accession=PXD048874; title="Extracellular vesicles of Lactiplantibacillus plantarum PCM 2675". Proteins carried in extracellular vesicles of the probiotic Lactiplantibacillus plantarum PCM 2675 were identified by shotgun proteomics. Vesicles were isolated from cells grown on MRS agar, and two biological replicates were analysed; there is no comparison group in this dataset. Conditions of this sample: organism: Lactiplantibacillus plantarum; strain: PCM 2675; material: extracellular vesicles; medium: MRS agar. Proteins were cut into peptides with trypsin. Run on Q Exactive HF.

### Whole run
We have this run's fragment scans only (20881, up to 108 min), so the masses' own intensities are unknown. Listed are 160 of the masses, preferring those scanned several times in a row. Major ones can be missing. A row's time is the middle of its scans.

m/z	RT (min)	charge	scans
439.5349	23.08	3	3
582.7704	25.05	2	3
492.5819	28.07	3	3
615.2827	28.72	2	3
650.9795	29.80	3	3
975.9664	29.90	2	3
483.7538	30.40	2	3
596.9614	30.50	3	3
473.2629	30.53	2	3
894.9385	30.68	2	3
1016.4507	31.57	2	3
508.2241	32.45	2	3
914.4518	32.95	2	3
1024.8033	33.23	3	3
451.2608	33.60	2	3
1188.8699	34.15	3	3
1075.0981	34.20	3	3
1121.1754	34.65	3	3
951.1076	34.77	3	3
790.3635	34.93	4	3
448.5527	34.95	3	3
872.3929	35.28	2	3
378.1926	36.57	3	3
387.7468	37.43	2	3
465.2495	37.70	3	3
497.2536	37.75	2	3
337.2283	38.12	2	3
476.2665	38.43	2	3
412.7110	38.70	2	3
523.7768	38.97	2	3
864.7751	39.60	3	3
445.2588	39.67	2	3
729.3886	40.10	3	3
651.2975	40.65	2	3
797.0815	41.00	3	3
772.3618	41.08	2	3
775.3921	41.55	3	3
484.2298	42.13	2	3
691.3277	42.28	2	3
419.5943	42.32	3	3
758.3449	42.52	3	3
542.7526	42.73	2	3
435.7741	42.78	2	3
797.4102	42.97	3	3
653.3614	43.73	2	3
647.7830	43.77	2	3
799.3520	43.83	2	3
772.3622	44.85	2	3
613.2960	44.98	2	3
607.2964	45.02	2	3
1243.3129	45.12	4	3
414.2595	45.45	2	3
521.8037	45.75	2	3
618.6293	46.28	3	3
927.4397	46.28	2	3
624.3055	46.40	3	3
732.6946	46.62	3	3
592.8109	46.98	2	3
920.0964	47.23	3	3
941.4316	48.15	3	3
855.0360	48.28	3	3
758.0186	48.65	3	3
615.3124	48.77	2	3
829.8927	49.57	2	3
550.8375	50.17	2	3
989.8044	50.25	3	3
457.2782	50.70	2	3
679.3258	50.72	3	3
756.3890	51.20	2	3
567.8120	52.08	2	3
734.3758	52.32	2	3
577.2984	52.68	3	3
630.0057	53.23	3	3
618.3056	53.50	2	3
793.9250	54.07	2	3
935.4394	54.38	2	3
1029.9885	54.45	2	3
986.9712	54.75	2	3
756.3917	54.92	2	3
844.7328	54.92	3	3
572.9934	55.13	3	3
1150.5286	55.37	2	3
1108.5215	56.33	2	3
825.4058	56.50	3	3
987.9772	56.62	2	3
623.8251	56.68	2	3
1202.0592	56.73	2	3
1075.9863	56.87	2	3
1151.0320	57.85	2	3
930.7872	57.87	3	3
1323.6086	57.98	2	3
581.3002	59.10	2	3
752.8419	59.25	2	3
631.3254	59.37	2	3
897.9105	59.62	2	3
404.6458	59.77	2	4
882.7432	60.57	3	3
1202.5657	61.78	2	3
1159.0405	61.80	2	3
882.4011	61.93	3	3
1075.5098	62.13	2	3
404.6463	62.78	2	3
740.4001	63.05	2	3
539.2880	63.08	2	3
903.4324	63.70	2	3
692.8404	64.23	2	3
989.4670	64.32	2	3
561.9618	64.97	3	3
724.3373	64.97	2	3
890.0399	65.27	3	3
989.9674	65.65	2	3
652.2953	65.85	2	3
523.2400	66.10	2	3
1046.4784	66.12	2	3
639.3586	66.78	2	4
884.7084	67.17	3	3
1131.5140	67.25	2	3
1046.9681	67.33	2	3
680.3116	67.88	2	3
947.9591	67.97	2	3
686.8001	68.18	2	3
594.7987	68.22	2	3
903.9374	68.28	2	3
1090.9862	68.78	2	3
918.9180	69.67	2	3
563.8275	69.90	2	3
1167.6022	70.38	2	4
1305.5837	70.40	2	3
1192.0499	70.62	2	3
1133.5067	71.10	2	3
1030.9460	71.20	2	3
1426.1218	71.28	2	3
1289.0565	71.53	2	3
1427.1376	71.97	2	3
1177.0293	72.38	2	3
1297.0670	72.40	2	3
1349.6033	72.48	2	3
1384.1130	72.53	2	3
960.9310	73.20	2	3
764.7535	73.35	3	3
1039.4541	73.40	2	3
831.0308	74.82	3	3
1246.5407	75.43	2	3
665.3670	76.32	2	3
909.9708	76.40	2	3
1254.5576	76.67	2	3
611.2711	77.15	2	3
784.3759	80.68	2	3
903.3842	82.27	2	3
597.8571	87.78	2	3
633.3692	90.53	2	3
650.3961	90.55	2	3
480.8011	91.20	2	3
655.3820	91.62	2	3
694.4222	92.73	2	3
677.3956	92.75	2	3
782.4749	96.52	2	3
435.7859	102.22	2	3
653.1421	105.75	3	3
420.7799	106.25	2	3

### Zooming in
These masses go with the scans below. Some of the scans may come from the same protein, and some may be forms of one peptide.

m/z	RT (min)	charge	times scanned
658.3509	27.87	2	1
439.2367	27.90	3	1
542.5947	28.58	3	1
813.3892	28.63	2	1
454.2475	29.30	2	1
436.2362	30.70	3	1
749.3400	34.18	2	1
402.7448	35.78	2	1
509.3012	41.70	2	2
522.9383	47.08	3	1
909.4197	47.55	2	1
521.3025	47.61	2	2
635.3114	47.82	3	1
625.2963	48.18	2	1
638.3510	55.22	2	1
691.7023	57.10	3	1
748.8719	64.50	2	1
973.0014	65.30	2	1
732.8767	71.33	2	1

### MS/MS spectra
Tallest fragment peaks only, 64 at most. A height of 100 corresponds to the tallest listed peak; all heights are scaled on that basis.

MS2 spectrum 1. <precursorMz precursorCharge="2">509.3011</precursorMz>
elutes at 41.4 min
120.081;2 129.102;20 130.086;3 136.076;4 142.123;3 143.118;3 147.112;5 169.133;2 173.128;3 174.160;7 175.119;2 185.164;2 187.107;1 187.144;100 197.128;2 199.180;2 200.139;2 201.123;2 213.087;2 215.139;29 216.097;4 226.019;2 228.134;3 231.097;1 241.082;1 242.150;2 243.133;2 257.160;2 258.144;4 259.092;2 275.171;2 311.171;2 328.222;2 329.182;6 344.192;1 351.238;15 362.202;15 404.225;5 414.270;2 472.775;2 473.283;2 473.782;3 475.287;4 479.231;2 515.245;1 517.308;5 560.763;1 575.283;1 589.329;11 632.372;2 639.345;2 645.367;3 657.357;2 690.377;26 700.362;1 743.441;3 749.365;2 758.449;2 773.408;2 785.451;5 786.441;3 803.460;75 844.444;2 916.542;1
Assigned peaks: 147.112 -> y1 +K | 275.171 -> y2 +Q | 362.202 -> y3 +S | 475.287 -> y4 +I | 589.329 -> y5 +N | 690.377 -> y6 +T | 803.460 -> y7 +L | 916.542 -> y8 +I | 215.139 -> b2 +TI | 328.222 -> b3 +L | 129.102 -> y1-H2O | 130.086 -> y1-NH3 | 257.160 -> y2-H2O | 258.144 -> y2-NH3 | 344.192 -> y3-H2O | 785.451 -> y7-H2O | 786.441 -> y7-NH3 | 197.128 -> b2-H2O | 187.144 -> a2 | 173.128 -> int(IS-CO) | 200.139 -> int(NI-CO) | 201.123 -> int(IS) | 216.097 -> int(TN) | 228.134 -> int(NI) | 311.171 -> int(LTN-H2O) | 329.182 -> int(LTN)
ID: TILTNISQK
Assignment confidence: 99%
From: Maltodextrin-binding protein (LPJSA22_00176, A0A0G9FEW8, Lactiplantibacillus plantarum)

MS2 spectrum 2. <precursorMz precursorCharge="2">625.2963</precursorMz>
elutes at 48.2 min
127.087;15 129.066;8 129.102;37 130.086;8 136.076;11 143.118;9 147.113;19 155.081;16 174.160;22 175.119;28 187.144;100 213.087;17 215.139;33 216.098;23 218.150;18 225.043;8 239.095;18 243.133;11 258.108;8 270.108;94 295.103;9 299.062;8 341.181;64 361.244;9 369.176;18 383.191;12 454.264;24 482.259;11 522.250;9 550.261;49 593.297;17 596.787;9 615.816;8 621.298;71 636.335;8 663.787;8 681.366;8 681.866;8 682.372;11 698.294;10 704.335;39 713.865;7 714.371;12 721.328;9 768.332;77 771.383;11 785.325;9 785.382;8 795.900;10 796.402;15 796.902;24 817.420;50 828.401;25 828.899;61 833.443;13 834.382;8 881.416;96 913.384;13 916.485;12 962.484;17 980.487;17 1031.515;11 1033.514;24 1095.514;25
Assigned peaks: 175.119 -> y1 +R | 550.261 -> y4 +PYD | 621.298 -> y5 +A | 768.332 -> y6 +M[+15.9949] | 881.416 -> y7 +L | 980.487 -> y8 +V | 1095.514 -> y9 +D | 596.787 -> y10++ +P | 155.081 -> b2 +GP | 270.108 -> b3 +D | 369.176 -> b4 +V | 482.259 -> b5 +L | 704.335 -> y6-CH4SO | 817.420 -> y7-CH4SO | 916.485 -> y8-CH4SO | 962.484 -> y8-H2O | 1031.515 -> y9-CH4SO | 636.335 -> b7-CH4SO | 127.087 -> a2 | 341.181 -> a4 | 454.264 -> a5 | 593.297 -> prec-CH4SO++ | 136.076 -> imm Y
ID: GPDVLM[+15.9949]APYDR
Assignment confidence: 99%
From: Maltodextrin-binding protein (LPJSA22_00176, A0A0G9FEW8, Lactiplantibacillus plantarum)

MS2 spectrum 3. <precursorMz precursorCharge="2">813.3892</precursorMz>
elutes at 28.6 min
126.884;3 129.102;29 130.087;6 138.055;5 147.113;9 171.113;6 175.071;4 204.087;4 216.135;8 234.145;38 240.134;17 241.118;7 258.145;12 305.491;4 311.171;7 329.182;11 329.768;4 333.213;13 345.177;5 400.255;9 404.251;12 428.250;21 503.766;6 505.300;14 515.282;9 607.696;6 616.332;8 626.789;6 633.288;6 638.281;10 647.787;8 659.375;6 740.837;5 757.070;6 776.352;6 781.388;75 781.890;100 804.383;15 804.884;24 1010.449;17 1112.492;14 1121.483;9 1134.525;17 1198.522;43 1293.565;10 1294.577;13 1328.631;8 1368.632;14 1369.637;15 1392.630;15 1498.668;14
Assigned peaks: 147.113 -> y1 +K | 234.145 -> y2 +S | 333.213 -> y3 +V | 404.251 -> y4 +A | 505.300 -> y5 +T | 1010.449 -> y10 | 1198.522 -> y12 +ST | 1368.632 -> y14 +AV | 258.145 -> b2 +KE | 329.182 -> b3 +A | 428.250 -> b4 +V | 515.282 -> b5 +S | 616.332 -> b6 +T | 1121.483 -> b11 | 1293.565 -> b13 +TA | 1392.630 -> b14 +V | 129.102 -> y1-H2O | 130.087 -> y1-NH3 | 216.135 -> y2-H2O | 659.375 -> y7-CH4SO | 1134.525 -> y12-CH4SO | 240.134 -> b2-H2O | 241.118 -> b2-NH3 | 311.171 -> b3-H2O | 638.281 -> b13-H2O++ | 1328.631 -> b14-CH4SO | 400.255 -> a4 | 781.388 -> prec-CH4SO++ | 804.383 -> prec-H2O++ | 171.113 -> int(AV) | 345.177 -> int(VSTG) | 781.890 -> prec-CH4SO++ isotope | 804.884 -> prec-H2O++ isotope | 1294.577 -> b13 isotope | 1369.637 -> y14 isotope
ID: KEAVSTGDDM[+15.9949]ATAVSK
Assignment confidence: 99%
From: Maltodextrin-binding protein (LPJSA22_00176, A0A0G9FEW8, Lactiplantibacillus plantarum)

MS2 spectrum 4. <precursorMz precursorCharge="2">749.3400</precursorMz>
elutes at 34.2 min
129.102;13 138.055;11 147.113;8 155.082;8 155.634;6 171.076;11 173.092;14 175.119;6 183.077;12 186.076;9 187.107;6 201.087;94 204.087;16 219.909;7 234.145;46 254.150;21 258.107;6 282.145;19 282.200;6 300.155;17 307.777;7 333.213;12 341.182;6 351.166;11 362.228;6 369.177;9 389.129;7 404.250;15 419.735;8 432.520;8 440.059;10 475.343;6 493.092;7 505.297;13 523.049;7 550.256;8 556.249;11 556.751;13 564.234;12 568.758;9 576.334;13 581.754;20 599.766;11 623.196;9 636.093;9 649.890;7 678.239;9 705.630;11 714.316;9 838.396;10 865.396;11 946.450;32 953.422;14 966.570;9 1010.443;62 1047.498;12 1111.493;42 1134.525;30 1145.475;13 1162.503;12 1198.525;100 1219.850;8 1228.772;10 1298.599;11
Compared with scan 3, the neutral mass is about 128.10 Da lighter. The peaks in common include scan 3's y1, y2, y3, y4, y5, y10 and y12. Moved by the same mass: that scan's b3 to 201.087 (b2 here), b4 to 300.155 (b3 here).
Assigned peaks: 147.113 -> y1 +K | 234.145 -> y2 +S | 333.213 -> y3 +V | 404.250 -> y4 +A | 505.297 -> y5 +T | 576.334 -> y6 +A | 838.396 -> y8 +DM[+15.9949] | 953.422 -> y9 +D | 1010.443 -> y10 +G | 1111.493 -> y11 +T | 556.249 -> y11++ | 1198.525 -> y12 +S | 599.766 -> y12++ | 201.087 -> b2 +EA | 300.155 -> b3 +V | 129.102 -> y1-H2O | 946.450 -> y10-CH4SO | 1047.498 -> y11-CH4SO | 1134.525 -> y12-CH4SO | 183.077 -> b2-H2O | 282.145 -> b3-H2O | 369.177 -> b4-H2O | 173.092 -> a2 | 187.107 -> int(VS) | 389.129 -> int(TGDD) | 556.751 -> y11++ isotope
ID: EAVSTGDDM[+15.9949]ATAVSK
Assignment confidence: 99%
From: Maltodextrin-binding protein (LPJSA22_00176, A0A0G9FEW8, Lactiplantibacillus plantarum)

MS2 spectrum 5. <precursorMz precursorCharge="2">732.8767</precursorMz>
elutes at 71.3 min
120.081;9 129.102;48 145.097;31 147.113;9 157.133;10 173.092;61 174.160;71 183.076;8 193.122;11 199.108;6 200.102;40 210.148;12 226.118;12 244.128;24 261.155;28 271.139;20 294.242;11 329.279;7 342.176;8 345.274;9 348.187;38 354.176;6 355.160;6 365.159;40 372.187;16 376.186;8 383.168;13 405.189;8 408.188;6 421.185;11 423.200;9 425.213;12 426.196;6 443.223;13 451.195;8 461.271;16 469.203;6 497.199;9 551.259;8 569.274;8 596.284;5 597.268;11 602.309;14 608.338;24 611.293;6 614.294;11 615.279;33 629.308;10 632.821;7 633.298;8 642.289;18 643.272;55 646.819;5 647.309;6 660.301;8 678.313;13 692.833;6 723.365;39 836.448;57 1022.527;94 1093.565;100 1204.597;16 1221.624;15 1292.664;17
Assigned peaks: 147.113 -> y1 +K | 261.155 -> y2 +N | 348.187 -> y3 +S | 461.271 -> y4 +I | 608.338 -> y5 +F | 723.365 -> y6 +D | 836.448 -> y7 +L | 1022.527 -> y8 +W | 1093.565 -> y9 +A | 1221.624 -> y10 +Q | 1292.664 -> y11 +A | 173.092 -> b2 +TA | 244.128 -> b3 +A | 372.187 -> b4 +Q | 443.223 -> b5 +A | 629.308 -> b6 +W | 1204.597 -> b11 | 129.102 -> y1-H2O | 602.309 -> y10-H2O++ | 226.118 -> b3-H2O | 354.176 -> b4-H2O | 355.160 -> b4-NH3 | 425.213 -> b5-H2O | 426.196 -> b5-NH3 | 611.293 -> b6-H2O | 145.097 -> a2 | 200.102 -> int(AQ) | 271.139 -> int(AAQ) | 342.176 -> int(AAQA) | 376.186 -> int(LDF) | 120.081 -> imm F
ID: TAAQAWLDFISNK
Assignment confidence: 99%
From: Maltodextrin-binding protein (LPJSA22_00176, A0A0G9FEW8, Lactiplantibacillus plantarum)

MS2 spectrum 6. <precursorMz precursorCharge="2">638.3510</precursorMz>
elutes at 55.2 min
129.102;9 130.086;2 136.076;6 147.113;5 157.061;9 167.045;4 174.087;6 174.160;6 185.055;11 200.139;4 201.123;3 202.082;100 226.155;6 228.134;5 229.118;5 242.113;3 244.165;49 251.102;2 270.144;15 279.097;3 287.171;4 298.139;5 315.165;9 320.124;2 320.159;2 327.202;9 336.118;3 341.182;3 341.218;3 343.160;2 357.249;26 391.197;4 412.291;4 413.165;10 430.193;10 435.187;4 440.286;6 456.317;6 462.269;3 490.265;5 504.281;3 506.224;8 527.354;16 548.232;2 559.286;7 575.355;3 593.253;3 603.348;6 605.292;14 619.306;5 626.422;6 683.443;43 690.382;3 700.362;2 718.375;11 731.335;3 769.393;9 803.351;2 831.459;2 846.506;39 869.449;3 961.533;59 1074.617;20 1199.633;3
Assigned peaks: 147.113 -> y1 +K | 244.165 -> y2 +P | 357.249 -> y3 +L | 456.317 -> y4 +V | 527.354 -> y5 +A | 626.422 -> y6 +V | 683.443 -> y7 +G | 846.506 -> y8 +Y | 961.533 -> y9 +D | 1074.617 -> y10 +I | 202.082 -> b2 +SN | 315.165 -> b3 +I | 430.193 -> b4 +D | 593.253 -> b5 +Y | 129.102 -> y1-H2O | 130.086 -> y1-NH3 | 226.155 -> y2-H2O | 185.055 -> b2-NH3 | 298.139 -> b3-NH3 | 413.165 -> b4-NH3 | 731.335 -> b7-H2O | 803.351 -> b8-NH3 | 174.087 -> a2 | 287.171 -> a3 | 200.139 -> int(NI-CO) | 201.123 -> int(ID-CO) | 228.134 -> int(NI) | 229.118 -> int(ID) | 251.102 -> int(DY-CO) | 279.097 -> int(DY) | 320.159 -> int(YGV) | 327.202 -> int(GVAV) | 336.118 -> int(DYG) | 343.160 -> int(NID) | 391.197 -> int(YGVA) | 435.187 -> int(DYGV) | 506.224 -> int(NIDY) | 136.076 -> imm Y
ID: SNIDYGVAVLPK
Assignment confidence: 99%
From: Maltodextrin-binding protein (LPJSA22_00176, A0A0G9FEW8, Lactiplantibacillus plantarum)

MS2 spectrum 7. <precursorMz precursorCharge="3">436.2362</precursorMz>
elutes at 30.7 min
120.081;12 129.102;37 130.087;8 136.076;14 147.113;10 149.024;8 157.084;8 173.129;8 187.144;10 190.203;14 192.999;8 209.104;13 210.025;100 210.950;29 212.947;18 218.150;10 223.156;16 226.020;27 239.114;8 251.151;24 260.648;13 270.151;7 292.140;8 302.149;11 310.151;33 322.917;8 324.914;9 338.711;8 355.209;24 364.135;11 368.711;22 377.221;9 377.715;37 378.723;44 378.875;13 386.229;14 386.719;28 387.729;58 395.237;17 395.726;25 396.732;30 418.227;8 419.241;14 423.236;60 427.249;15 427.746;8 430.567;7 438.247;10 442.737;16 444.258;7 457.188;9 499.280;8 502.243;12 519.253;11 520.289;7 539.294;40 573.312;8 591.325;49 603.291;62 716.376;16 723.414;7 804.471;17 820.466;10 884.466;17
Assigned peaks: 147.113 -> y1 +K | 218.150 -> y2 +A | 355.209 -> y3 +H | 502.243 -> y4 +M[+15.9949] | 603.291 -> y5 +T | 302.149 -> y5++ | 716.376 -> y6 +I | 884.466 -> y8 +PA | 442.737 -> y8++ | 499.280 -> y9++ +L | 378.875 -> y10+++ +H | 310.151 -> b3 +ATH | 423.236 -> b4 +L | 520.289 -> b5 +P | 260.648 -> b5++ | 591.325 -> b6 +A | 129.102 -> y1-H2O | 130.087 -> y1-NH3 | 438.247 -> y4-CH4SO | 539.294 -> y5-CH4SO | 270.151 -> y5-CH4SO++ | 723.414 -> y7-CH4SO | 820.466 -> y8-CH4SO | 292.140 -> b3-H2O | 573.312 -> b6-H2O | 395.237 -> a4 | 419.241 -> int(HLPA) | 457.188 -> int(TM[+15.9949]HA)
ID: ATHLPAITM[+15.9949]HAK
Assignment confidence: 99%
From: Histone H1 (LPJSA22_00148, A0A1E3KMX8, Lactiplantibacillus plantarum)

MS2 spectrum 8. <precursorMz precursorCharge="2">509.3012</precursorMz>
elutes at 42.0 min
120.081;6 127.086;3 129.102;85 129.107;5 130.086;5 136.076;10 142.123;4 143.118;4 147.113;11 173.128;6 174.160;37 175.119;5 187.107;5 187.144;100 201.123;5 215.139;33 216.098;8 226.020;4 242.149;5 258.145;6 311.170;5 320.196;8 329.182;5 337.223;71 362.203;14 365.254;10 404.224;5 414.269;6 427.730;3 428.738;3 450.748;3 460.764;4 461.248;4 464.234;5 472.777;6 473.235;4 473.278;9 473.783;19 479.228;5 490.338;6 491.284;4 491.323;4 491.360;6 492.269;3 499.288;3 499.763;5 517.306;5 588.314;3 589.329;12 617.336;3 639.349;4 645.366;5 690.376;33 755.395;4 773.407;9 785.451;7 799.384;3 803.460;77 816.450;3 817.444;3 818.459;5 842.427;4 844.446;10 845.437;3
Same precursor as scan 1. Shared peaks include scan 1's b2, y1, y3, y5, y6 and y7.
Assigned peaks: 147.113 -> y1 +K | 362.203 -> y3 +SQ | 589.329 -> y5 +NI | 690.376 -> y6 +T | 803.460 -> y7 +L | 215.139 -> b2 +TI | 129.102 -> y1-H2O | 130.086 -> y1-NH3 | 258.145 -> y2-NH3 | 785.451 -> y7-H2O | 187.144 -> a2 | 311.170 -> int(LTN-H2O) | 329.182 -> int(LTN)
ID: TILTNISQK
Assignment confidence: 98%
From: Maltodextrin-binding protein (LPJSA22_00176, A0A0G9FEW8, Lactiplantibacillus plantarum)

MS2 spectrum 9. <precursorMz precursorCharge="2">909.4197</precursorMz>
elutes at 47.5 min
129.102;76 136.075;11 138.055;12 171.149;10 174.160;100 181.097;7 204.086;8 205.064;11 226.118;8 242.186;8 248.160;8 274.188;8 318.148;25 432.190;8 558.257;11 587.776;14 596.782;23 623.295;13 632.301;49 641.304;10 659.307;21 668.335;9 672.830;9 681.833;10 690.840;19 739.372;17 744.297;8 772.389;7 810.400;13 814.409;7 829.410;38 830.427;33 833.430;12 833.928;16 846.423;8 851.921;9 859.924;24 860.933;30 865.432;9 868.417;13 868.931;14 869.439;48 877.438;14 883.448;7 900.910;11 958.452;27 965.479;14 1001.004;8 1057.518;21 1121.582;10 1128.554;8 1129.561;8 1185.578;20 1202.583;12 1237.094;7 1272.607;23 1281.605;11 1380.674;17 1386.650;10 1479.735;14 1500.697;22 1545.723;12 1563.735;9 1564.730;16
Assigned peaks: 248.160 -> y2 +TK | 558.257 -> y4 +YM[+15.9949] | 659.307 -> y5 +T | 772.389 -> y6 +L | 829.410 -> y7 +G | 958.452 -> y8 +E | 1057.518 -> y9 +V | 1128.554 -> y10 +A | 1185.578 -> y11 +G | 1272.607 -> y12 +S | 1386.650 -> y13 +N | 1500.697 -> y14 +N | 205.064 -> b2 +M[+15.9949]G | 318.148 -> b3 +L | 432.190 -> b4 +N | 129.102 -> y1-H2O | 1121.582 -> y11-CH4SO | 744.297 -> b8-NH3 | 900.910 -> prec-NH3++ | 136.075 -> imm Y | 1129.561 -> y10 isotope
ID: M[+15.9949]GLNNSGAVEGLTYM[+15.9949]TK
Assignment confidence: 99%
From: Maltodextrin-binding protein (LPJSA22_00176, A0A0G9FEW8, Lactiplantibacillus plantarum)

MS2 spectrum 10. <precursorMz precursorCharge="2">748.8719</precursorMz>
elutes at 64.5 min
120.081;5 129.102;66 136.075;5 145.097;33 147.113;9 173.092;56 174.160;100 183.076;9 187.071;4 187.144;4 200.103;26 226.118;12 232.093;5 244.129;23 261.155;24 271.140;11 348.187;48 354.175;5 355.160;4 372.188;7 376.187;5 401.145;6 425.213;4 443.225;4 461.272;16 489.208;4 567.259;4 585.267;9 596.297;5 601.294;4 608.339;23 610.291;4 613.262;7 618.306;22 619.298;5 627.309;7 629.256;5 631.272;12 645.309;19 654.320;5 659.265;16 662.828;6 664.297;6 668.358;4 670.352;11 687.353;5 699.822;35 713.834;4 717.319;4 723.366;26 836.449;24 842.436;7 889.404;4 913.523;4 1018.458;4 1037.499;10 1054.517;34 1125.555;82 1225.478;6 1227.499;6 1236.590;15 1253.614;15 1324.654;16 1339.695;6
Relative to scan 5, the neutral mass is about 31.99 Da heavier. Recurring here: scan 5's b5, y1, y2, y3, y4, y5, y6 and y7. Shifted by that mass: that scan's b11 to 1236.590, y8 to 1054.517, y9 to 1125.555, y10 to 1253.614, y11 to 1324.654.
Assigned peaks: 147.113 -> y1 +K | 261.155 -> y2 +N | 348.187 -> y3 +S | 461.272 -> y4 +I | 608.339 -> y5 +F | 723.366 -> y6 +D | 836.449 -> y7 +L | 1054.517 -> y8 +W[+31.9898] | 1125.555 -> y9 +A | 1253.614 -> y10 +Q | 627.309 -> y10++ | 1324.654 -> y11 +A | 662.828 -> y11++ | 173.092 -> b2 +TA | 244.129 -> b3 +A | 372.188 -> b4 +Q | 443.225 -> b5 +A | 889.404 -> b8 +W[+31.9898]LD | 1236.590 -> b11 +FIS | 129.102 -> y1-H2O | 1037.499 -> y8-NH3 | 618.306 -> y10-H2O++ | 654.320 -> y11-NH3++ | 226.118 -> b3-H2O | 354.175 -> b4-H2O | 355.160 -> b4-NH3 | 425.213 -> b5-H2O | 1018.458 -> b9-H2O | 145.097 -> a2 | 200.103 -> int(AQ) | 271.140 -> int(AAQ) | 376.187 -> int(LDF) | 489.208 -> int(AQAW[+31.9898]) | 120.081 -> imm F
ID: TAAQAW[+31.9898]LDFISNK
Assignment confidence: 90%
From: Maltodextrin-binding protein (LPJSA22_00176, A0A0G9FEW8, Lactiplantibacillus plantarum)

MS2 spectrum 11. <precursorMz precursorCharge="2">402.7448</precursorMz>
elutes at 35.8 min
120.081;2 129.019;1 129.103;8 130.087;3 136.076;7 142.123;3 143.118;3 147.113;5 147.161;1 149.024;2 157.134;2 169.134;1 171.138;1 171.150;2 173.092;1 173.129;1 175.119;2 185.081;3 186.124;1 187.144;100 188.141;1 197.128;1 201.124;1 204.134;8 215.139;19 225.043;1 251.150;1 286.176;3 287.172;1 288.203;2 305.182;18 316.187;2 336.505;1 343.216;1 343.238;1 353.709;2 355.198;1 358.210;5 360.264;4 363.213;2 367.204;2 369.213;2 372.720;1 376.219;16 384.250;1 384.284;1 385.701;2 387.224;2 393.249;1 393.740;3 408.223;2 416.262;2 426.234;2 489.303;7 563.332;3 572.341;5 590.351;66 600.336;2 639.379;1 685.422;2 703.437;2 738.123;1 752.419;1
Assigned peaks: 147.113 -> y1 +K | 204.134 -> y2 +G | 305.182 -> y3 +T | 376.219 -> y4 +A | 489.303 -> y5 +L | 590.351 -> y6 +T | 703.437 -> y7 +I | 215.139 -> b2 +TI | 316.187 -> b3 +T | 129.103 -> y1-H2O | 130.087 -> y1-NH3 | 186.124 -> y2-H2O | 287.172 -> y3-H2O | 358.210 -> y4-H2O | 572.341 -> y6-H2O | 685.422 -> y7-H2O | 343.216 -> y7-H2O++ | 197.128 -> b2-H2O | 187.144 -> a2 | 393.740 -> prec-H2O++ | 173.092 -> int(AT) | 286.176 -> int(TLA) | 387.224 -> int(TLAT)
ID: TITLATGK
Assignment confidence: 99%
From: Histone H1 (LPJSA22_00148, A0A1E3KMX8, Lactiplantibacillus plantarum)

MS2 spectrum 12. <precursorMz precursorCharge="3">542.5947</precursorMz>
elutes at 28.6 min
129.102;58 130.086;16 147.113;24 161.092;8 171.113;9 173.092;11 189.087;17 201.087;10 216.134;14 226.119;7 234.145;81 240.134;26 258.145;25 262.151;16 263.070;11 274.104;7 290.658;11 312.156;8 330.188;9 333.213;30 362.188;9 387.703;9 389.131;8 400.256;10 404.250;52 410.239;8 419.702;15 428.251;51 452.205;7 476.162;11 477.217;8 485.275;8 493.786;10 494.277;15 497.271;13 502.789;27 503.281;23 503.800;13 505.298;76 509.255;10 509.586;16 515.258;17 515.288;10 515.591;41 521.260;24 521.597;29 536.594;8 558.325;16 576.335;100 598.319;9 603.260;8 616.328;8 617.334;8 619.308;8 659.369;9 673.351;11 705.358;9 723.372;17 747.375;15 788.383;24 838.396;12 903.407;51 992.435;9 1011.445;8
The same neutral mass as scan 3, in a different charge state and at about the same time. The peaks in common include that scan's b4, b5, b6, y1, y2, y3, y4 and y5.
Assigned peaks: 147.113 -> y1 +K | 234.145 -> y2 +S | 333.213 -> y3 +V | 404.250 -> y4 +A | 505.298 -> y5 +T | 576.335 -> y6 +A | 723.372 -> y7 +M[+15.9949] | 362.188 -> y7++ | 838.396 -> y8 +D | 419.702 -> y8++ | 477.217 -> y9++ +D | 258.145 -> b2 +KE | 428.251 -> b4 +AV | 515.288 -> b5 +S | 616.328 -> b6 +T | 673.351 -> b7 +G | 788.383 -> b8 +D | 903.407 -> b9 +D | 452.205 -> b9++ | 129.102 -> y1-H2O | 130.086 -> y1-NH3 | 216.134 -> y2-H2O | 558.325 -> y6-H2O | 659.369 -> y7-CH4SO | 705.358 -> y7-H2O | 330.188 -> y7-CH4SO++ | 387.703 -> y8-CH4SO++ | 992.435 -> y10-H2O | 240.134 -> b2-H2O | 312.156 -> b3-NH3 | 410.239 -> b4-H2O | 497.271 -> b5-H2O | 598.319 -> b6-H2O | 400.256 -> a4 | 521.260 -> prec-CH4SO+++ | 536.594 -> prec-H2O+++ | 161.092 -> int(ST-CO) | 171.113 -> int(AV) | 173.092 -> int(AT) | 189.087 -> int(ST) | 201.087 -> int(EA) | 263.070 -> int(DM[+15.9949]) | 274.104 -> int(TGD) | 389.131 -> int(TGDD) | 521.597 -> prec-CH4SO+++ isotope
ID: KEAVSTGDDM[+15.9949]ATAVSK
Assignment confidence: 99%
From: Maltodextrin-binding protein (LPJSA22_00176, A0A0G9FEW8, Lactiplantibacillus plantarum)

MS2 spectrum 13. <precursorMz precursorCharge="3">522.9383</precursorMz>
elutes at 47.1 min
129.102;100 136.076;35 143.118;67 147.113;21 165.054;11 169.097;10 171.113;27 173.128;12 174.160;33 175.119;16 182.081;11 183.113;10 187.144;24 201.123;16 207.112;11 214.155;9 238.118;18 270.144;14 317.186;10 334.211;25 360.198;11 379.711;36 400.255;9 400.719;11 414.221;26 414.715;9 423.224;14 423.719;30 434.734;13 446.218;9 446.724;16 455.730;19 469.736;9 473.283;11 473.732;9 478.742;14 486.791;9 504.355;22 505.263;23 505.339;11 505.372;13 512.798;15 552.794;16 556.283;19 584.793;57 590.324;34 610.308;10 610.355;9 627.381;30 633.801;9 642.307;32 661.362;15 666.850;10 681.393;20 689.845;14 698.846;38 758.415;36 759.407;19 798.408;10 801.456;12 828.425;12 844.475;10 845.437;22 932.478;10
Assigned peaks: 147.113 -> y1 +K | 610.355 -> y5 | 681.393 -> y6 +A | 828.425 -> y7 +M[+15.9949] | 414.715 -> y7++ | 556.283 -> y9++ +PW | 584.793 -> y10++ +G | 642.307 -> y11++ +D | 698.846 -> y12++ +I | 171.113 -> b2 +AV | 129.102 -> y1-H2O | 552.794 -> y10-CH4SO++ | 610.308 -> y11-CH4SO++ | 666.850 -> y12-CH4SO++ | 689.845 -> y12-H2O++ | 143.118 -> a2 | 136.076 -> imm Y
ID: AVIDGPWM[+15.9949]AATYKK
Assignment confidence: 99%
From: Maltodextrin-binding protein (LPJSA22_00176, A0A0G9FEW8, Lactiplantibacillus plantarum)

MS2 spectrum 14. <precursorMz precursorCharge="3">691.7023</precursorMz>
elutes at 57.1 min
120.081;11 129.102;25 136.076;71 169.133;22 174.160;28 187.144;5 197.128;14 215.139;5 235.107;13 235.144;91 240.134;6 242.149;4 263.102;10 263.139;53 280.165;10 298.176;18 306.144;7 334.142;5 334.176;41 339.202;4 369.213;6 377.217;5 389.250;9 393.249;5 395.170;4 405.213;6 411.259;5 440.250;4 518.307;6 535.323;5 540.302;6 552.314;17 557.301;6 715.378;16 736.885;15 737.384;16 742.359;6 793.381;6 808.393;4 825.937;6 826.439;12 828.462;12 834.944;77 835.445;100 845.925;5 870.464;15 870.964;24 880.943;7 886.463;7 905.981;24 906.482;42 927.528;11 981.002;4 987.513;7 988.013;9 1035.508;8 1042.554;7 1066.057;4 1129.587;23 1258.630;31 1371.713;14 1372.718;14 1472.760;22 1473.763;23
Assigned peaks: 389.250 -> y3 +NKK | 552.314 -> y4 +Y | 715.378 -> y5 +Y | 828.462 -> y6 +L | 927.528 -> y7 +V | 1042.554 -> y8 +D | 1129.587 -> y9 +S | 1258.630 -> y10 +E | 1371.713 -> y11 +I | 1472.760 -> y12 +T | 736.885 -> y12++ | 834.944 -> y14++ +PV | 870.464 -> y15++ +A | 905.981 -> y16++ +A | 987.513 -> y17++ +Y | 263.139 -> b2 +VY | 334.176 -> b3 +A | 405.213 -> b4 +A | 129.102 -> y1-H2O | 825.937 -> y14-H2O++ | 826.439 -> y14-NH3++ | 235.144 -> a2 | 377.217 -> a4 | 169.133 -> int(PV-CO) | 187.144 -> int(TI-CO) | 197.128 -> int(PV) | 215.139 -> int(TI) | 235.107 -> int(YA) | 240.134 -> int(AAP) | 280.165 -> int(PVT-H2O) | 298.176 -> int(PVT) | 306.144 -> int(YAA) | 339.202 -> int(AAPV) | 369.213 -> int(APVT) | 411.259 -> int(PVTI) | 540.302 -> int(PVTIE) | 136.076 -> imm Y | 737.384 -> y12++ isotope | 835.445 -> y14++ isotope | 870.964 -> y15++ isotope | 906.482 -> y16++ isotope | 988.013 -> y17++ isotope | 1372.718 -> y11 isotope | 1473.763 -> y12 isotope
ID: VYAAPVTIESDVLYYNKK
Assignment confidence: 99%
From: Maltodextrin-binding protein (LPJSA22_00176, A0A0G9FEW8, Lactiplantibacillus plantarum)

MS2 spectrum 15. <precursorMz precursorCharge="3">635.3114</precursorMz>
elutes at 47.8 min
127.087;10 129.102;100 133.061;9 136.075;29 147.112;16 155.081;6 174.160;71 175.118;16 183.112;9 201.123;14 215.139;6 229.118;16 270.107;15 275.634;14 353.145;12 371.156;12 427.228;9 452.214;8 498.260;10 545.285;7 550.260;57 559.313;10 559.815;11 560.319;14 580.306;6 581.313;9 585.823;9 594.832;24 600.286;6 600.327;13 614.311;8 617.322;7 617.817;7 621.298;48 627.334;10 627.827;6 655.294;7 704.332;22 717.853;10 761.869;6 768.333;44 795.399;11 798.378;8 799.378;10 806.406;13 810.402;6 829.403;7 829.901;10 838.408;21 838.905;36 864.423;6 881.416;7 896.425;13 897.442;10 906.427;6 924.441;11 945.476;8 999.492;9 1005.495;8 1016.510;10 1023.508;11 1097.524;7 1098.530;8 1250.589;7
Against scan 2, the neutral mass is about 654.33 Da heavier. The peaks in common include scan 2's y1, y4, y5, y6 and y7. Shifted by that mass: scan 2's b3 to 924.441 (b10 here), b4 to 1023.508 (b11 here).
Assigned peaks: 175.118 -> y1 +R | 550.260 -> y4 +PYD | 275.634 -> y4++ | 621.298 -> y5 +A | 768.333 -> y6 +M[+15.9949] | 881.416 -> y7 +L | 717.853 -> y13++ | 838.408 -> y16++ +GPS | 229.118 -> b2 +LD | 924.441 -> b10 | 1023.508 -> b11 +V | 704.332 -> y6-CH4SO | 806.406 -> y16-CH4SO++ | 829.403 -> y16-H2O++ | 829.901 -> y16-NH3++ | 452.214 -> b5-H2O | 906.427 -> b10-H2O | 1005.495 -> b11-H2O | 799.378 -> b16-NH3++ | 201.123 -> a2 | 270.107 -> int(DGP) | 427.228 -> int(PSGKG) | 136.075 -> imm Y | 838.905 -> y16++ isotope
ID: LDGPSGKGPDVLM[+15.9949]APYDR
Assignment confidence: 90%
From: Maltodextrin-binding protein (LPJSA22_00176, A0A0G9FEW8, Lactiplantibacillus plantarum)

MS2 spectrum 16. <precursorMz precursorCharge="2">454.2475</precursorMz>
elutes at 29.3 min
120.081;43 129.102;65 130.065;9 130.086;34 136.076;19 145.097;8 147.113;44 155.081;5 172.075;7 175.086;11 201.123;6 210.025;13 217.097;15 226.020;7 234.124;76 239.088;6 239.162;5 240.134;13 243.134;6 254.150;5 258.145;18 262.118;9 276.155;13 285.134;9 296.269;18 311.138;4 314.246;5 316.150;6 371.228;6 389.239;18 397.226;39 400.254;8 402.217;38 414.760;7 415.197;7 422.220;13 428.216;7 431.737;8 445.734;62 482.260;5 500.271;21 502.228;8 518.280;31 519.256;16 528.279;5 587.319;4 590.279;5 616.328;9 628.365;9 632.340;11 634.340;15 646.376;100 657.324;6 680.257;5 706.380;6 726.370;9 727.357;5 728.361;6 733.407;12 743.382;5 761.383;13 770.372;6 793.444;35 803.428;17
Assigned peaks: 147.113 -> y1 +K | 276.155 -> y2 +E | 389.239 -> y3 +L | 518.280 -> y4 +E | 646.376 -> y5 +K | 793.444 -> y6 +F | 397.226 -> y6++ | 262.118 -> b2 +NF | 519.256 -> b4 +KE | 632.340 -> b5 +L | 761.383 -> b6 +E | 129.102 -> y1-H2O | 130.086 -> y1-NH3 | 258.145 -> y2-H2O | 371.228 -> y3-H2O | 500.271 -> y4-H2O | 628.365 -> y5-H2O | 502.228 -> b4-NH3 | 234.124 -> a2 | 445.734 -> prec-NH3++ | 243.134 -> int(EL) | 120.081 -> imm F
ID: NFKELEK
Assignment confidence: 99%
From: Maltodextrin-binding protein (LPJSA22_00176, A0A0G9FEW8, Lactiplantibacillus plantarum)

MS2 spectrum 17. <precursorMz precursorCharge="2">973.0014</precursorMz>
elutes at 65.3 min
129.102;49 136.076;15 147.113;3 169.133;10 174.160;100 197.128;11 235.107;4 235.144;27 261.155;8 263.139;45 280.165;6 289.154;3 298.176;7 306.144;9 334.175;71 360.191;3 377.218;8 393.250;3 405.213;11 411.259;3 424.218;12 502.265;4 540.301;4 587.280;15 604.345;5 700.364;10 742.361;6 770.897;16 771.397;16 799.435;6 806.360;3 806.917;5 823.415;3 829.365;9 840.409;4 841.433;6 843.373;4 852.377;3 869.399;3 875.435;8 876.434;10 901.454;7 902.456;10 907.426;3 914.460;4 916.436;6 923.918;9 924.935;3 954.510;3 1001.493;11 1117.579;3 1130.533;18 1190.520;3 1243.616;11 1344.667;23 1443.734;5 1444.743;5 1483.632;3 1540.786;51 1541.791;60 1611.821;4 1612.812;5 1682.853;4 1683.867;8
Compared with scan 14, the neutral mass is about 128.10 Da lighter. Recurring here: that scan's b2, b3 and b4. Shifted by that mass: scan 14's y3 to 261.155 (y2 here), y4 to 424.218 (y3 here), y5 to 587.280 (y4 here), y6 to 700.364 (y5 here), y7 to 799.435 (y6 here).
Assigned peaks: 147.113 -> y1 +K | 261.155 -> y2 +N | 424.218 -> y3 +Y | 587.280 -> y4 +Y | 700.364 -> y5 +L | 799.435 -> y6 +V | 914.460 -> y7 +D | 1001.493 -> y8 +S | 1130.533 -> y9 +E | 1243.616 -> y10 +I | 1344.667 -> y11 +T | 1443.734 -> y12 +V | 1540.786 -> y13 +P | 770.897 -> y13++ | 1611.821 -> y14 +A | 1682.853 -> y15 +A | 263.139 -> b2 +VY | 334.175 -> b3 +A | 405.213 -> b4 +A | 502.265 -> b5 +P | 129.102 -> y1-H2O | 235.144 -> a2 | 377.218 -> a4 | 169.133 -> int(PV-CO) | 197.128 -> int(PV) | 235.107 -> int(YA) | 280.165 -> int(PVT-H2O) | 298.176 -> int(PVT) | 306.144 -> int(YAA) | 411.259 -> int(PVTI) | 540.301 -> int(PVTIE) | 136.076 -> imm Y | 771.397 -> y13++ isotope | 1444.743 -> y12 isotope | 1541.791 -> y13 isotope | 1612.812 -> y14 isotope | 1683.867 -> y15 isotope
ID: VYAAPVTIESDVLYYNK
Assignment confidence: 99%
From: Maltodextrin-binding protein (LPJSA22_00176, A0A0G9FEW8, Lactiplantibacillus plantarum)

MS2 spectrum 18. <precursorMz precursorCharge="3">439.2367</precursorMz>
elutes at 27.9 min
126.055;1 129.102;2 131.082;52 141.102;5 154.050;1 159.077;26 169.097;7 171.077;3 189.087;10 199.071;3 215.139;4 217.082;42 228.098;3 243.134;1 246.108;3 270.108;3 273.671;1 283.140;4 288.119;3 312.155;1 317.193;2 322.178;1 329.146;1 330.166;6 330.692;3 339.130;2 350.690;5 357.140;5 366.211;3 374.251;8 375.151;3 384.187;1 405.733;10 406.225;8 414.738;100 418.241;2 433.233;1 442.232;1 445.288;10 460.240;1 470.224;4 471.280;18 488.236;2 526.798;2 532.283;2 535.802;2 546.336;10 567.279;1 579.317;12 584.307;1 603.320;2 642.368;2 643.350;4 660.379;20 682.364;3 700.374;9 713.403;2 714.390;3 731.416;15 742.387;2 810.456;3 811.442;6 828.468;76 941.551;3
Assigned peaks: 374.251 -> y3 +ARK | 445.288 -> y4 +A | 546.336 -> y5 +T | 273.671 -> y5++ | 660.379 -> y6 +N | 330.692 -> y6++ | 731.416 -> y7 +A | 366.211 -> y7++ | 828.468 -> y8 +P | 414.738 -> y8++ | 941.551 -> y9 +I | 471.280 -> y9++ | 535.802 -> y10++ +E | 579.317 -> y11++ +S | 159.077 -> b2 +SA | 246.108 -> b3 +S | 375.151 -> b4 +E | 488.236 -> b5 +I | 129.102 -> y1-H2O | 642.368 -> y6-H2O | 643.350 -> y6-NH3 | 322.178 -> y6-NH3++ | 713.403 -> y7-H2O | 714.390 -> y7-NH3 | 810.456 -> y8-H2O | 811.442 -> y8-NH3 | 405.733 -> y8-H2O++ | 406.225 -> y8-NH3++ | 526.798 -> y10-H2O++ | 228.098 -> b3-H2O | 357.140 -> b4-H2O | 470.224 -> b5-H2O | 567.279 -> b6-H2O | 131.082 -> a2 | 460.240 -> a5 | 433.233 -> prec-H2O+++ | 141.102 -> int(PA-CO) | 169.097 -> int(PA) | 189.087 -> int(SE-CO) | 199.071 -> int(SE-H2O) | 215.139 -> int(EI-CO) | 217.082 -> int(SE) | 243.134 -> int(EI) | 270.108 -> int(ASE-H2O) | 283.140 -> int(PAN) | 288.119 -> int(ASE) | 312.155 -> int(SEI-H2O) | 330.166 -> int(SEI) | 384.187 -> int(PANT)
ID: SASEIPANTAARK
Assignment confidence: 99%
From: Maltodextrin-binding protein (LPJSA22_00176, A0A0G9FEW8, Lactiplantibacillus plantarum)

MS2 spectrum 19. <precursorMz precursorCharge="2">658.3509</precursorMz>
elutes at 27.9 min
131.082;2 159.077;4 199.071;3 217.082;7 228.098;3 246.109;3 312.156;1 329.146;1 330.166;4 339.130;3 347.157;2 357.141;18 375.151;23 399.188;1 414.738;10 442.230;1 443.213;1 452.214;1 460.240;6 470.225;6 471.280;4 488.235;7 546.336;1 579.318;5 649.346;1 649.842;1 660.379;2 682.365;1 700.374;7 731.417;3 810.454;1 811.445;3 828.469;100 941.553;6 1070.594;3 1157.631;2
The same neutral mass as scan 18, at another charge and at about the same time. Shared peaks include scan 18's y5, y6, y7, y8, y8++, y9, y9++ and y11++.
Assigned peaks: 546.336 -> y5 | 660.379 -> y6 +N | 731.417 -> y7 +A | 828.469 -> y8 +P | 414.738 -> y8++ | 941.553 -> y9 +I | 471.280 -> y9++ | 1070.594 -> y10 +E | 1157.631 -> y11 +S | 579.318 -> y11++ | 159.077 -> b2 +SA | 246.109 -> b3 +S | 375.151 -> b4 +E | 488.235 -> b5 +I | 810.454 -> y8-H2O | 811.445 -> y8-NH3 | 228.098 -> b3-H2O | 357.141 -> b4-H2O | 470.225 -> b5-H2O | 131.082 -> a2 | 347.157 -> a4 | 460.240 -> a5 | 649.346 -> prec-H2O++ | 649.842 -> prec-NH3++ | 199.071 -> int(SE-H2O) | 217.082 -> int(SE) | 312.156 -> int(SEI-H2O) | 330.166 -> int(SEI)
ID: SASEIPANTAARK
Assignment confidence: 99%
From: Maltodextrin-binding protein (LPJSA22_00176, A0A0G9FEW8, Lactiplantibacillus plantarum)

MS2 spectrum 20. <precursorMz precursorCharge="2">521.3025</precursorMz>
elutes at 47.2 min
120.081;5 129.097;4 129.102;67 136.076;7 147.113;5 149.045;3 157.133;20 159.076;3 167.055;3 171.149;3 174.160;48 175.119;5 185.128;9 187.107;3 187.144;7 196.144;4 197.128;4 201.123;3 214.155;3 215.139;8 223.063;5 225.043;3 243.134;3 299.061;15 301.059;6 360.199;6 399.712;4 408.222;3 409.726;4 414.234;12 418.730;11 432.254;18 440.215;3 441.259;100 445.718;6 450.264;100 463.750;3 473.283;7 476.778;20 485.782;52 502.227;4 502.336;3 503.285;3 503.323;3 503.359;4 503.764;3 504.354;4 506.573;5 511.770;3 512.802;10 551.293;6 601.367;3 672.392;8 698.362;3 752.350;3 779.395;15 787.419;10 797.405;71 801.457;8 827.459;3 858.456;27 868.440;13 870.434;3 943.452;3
Assigned peaks: none
ID: unidentified

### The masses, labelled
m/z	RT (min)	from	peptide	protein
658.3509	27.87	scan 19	SASEIPANTAARK	Maltodextrin-binding protein (A0A0G9FEW8)
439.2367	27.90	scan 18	SASEIPANTAARK	Maltodextrin-binding protein (A0A0G9FEW8)
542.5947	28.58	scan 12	KEAVSTGDDM[+15.9949]ATAVSK	Maltodextrin-binding protein (A0A0G9FEW8)
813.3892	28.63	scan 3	KEAVSTGDDM[+15.9949]ATAVSK	Maltodextrin-binding protein (A0A0G9FEW8)
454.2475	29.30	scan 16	NFKELEK	Maltodextrin-binding protein (A0A0G9FEW8)
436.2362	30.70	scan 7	ATHLPAITM[+15.9949]HAK	Histone H1 (A0A1E3KMX8)
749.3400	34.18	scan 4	EAVSTGDDM[+15.9949]ATAVSK	Maltodextrin-binding protein (A0A0G9FEW8)
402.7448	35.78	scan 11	TITLATGK	Histone H1 (A0A1E3KMX8)
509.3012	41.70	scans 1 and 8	TILTNISQK	Maltodextrin-binding protein (A0A0G9FEW8)
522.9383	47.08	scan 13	AVIDGPWM[+15.9949]AATYKK	Maltodextrin-binding protein (A0A0G9FEW8)
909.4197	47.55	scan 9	M[+15.9949]GLNNSGAVEGLTYM[+15.9949]TK	Maltodextrin-binding protein (A0A0G9FEW8)
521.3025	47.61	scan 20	not assigned	-
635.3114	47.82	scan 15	LDGPSGKGPDVLM[+15.9949]APYDR	Maltodextrin-binding protein (A0A0G9FEW8)
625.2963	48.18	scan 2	GPDVLM[+15.9949]APYDR	Maltodextrin-binding protein (A0A0G9FEW8)
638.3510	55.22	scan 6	SNIDYGVAVLPK	Maltodextrin-binding protein (A0A0G9FEW8)
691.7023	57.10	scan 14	VYAAPVTIESDVLYYNKK	Maltodextrin-binding protein (A0A0G9FEW8)
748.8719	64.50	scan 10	TAAQAW[+31.9898]LDFISNK	Maltodextrin-binding protein (A0A0G9FEW8)
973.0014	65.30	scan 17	VYAAPVTIESDVLYYNK	Maltodextrin-binding protein (A0A0G9FEW8)
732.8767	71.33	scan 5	TAAQAWLDFISNK	Maltodextrin-binding protein (A0A0G9FEW8)

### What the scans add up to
- Scans 1, 2, 3, 4, 5, 6, 8, 9, 10, 12, 13, 14, 15, 16, 17, 18 and 19: 13 peptides of Maltodextrin-binding protein (LPJSA22_00176, A0A0G9FEW8, Lactiplantibacillus plantarum). These scans cover residues 82-99, 133-150, 158-164, 215-231, 262-287, 313-325, 334-361 and 406-414 of its 417 residues.
- Scans 7 and 11: 2 peptides of Histone H1 (LPJSA22_00148, A0A1E3KMX8, Lactiplantibacillus plantarum). These scans cover residues 45-56 and 93-100 of its 270 residues.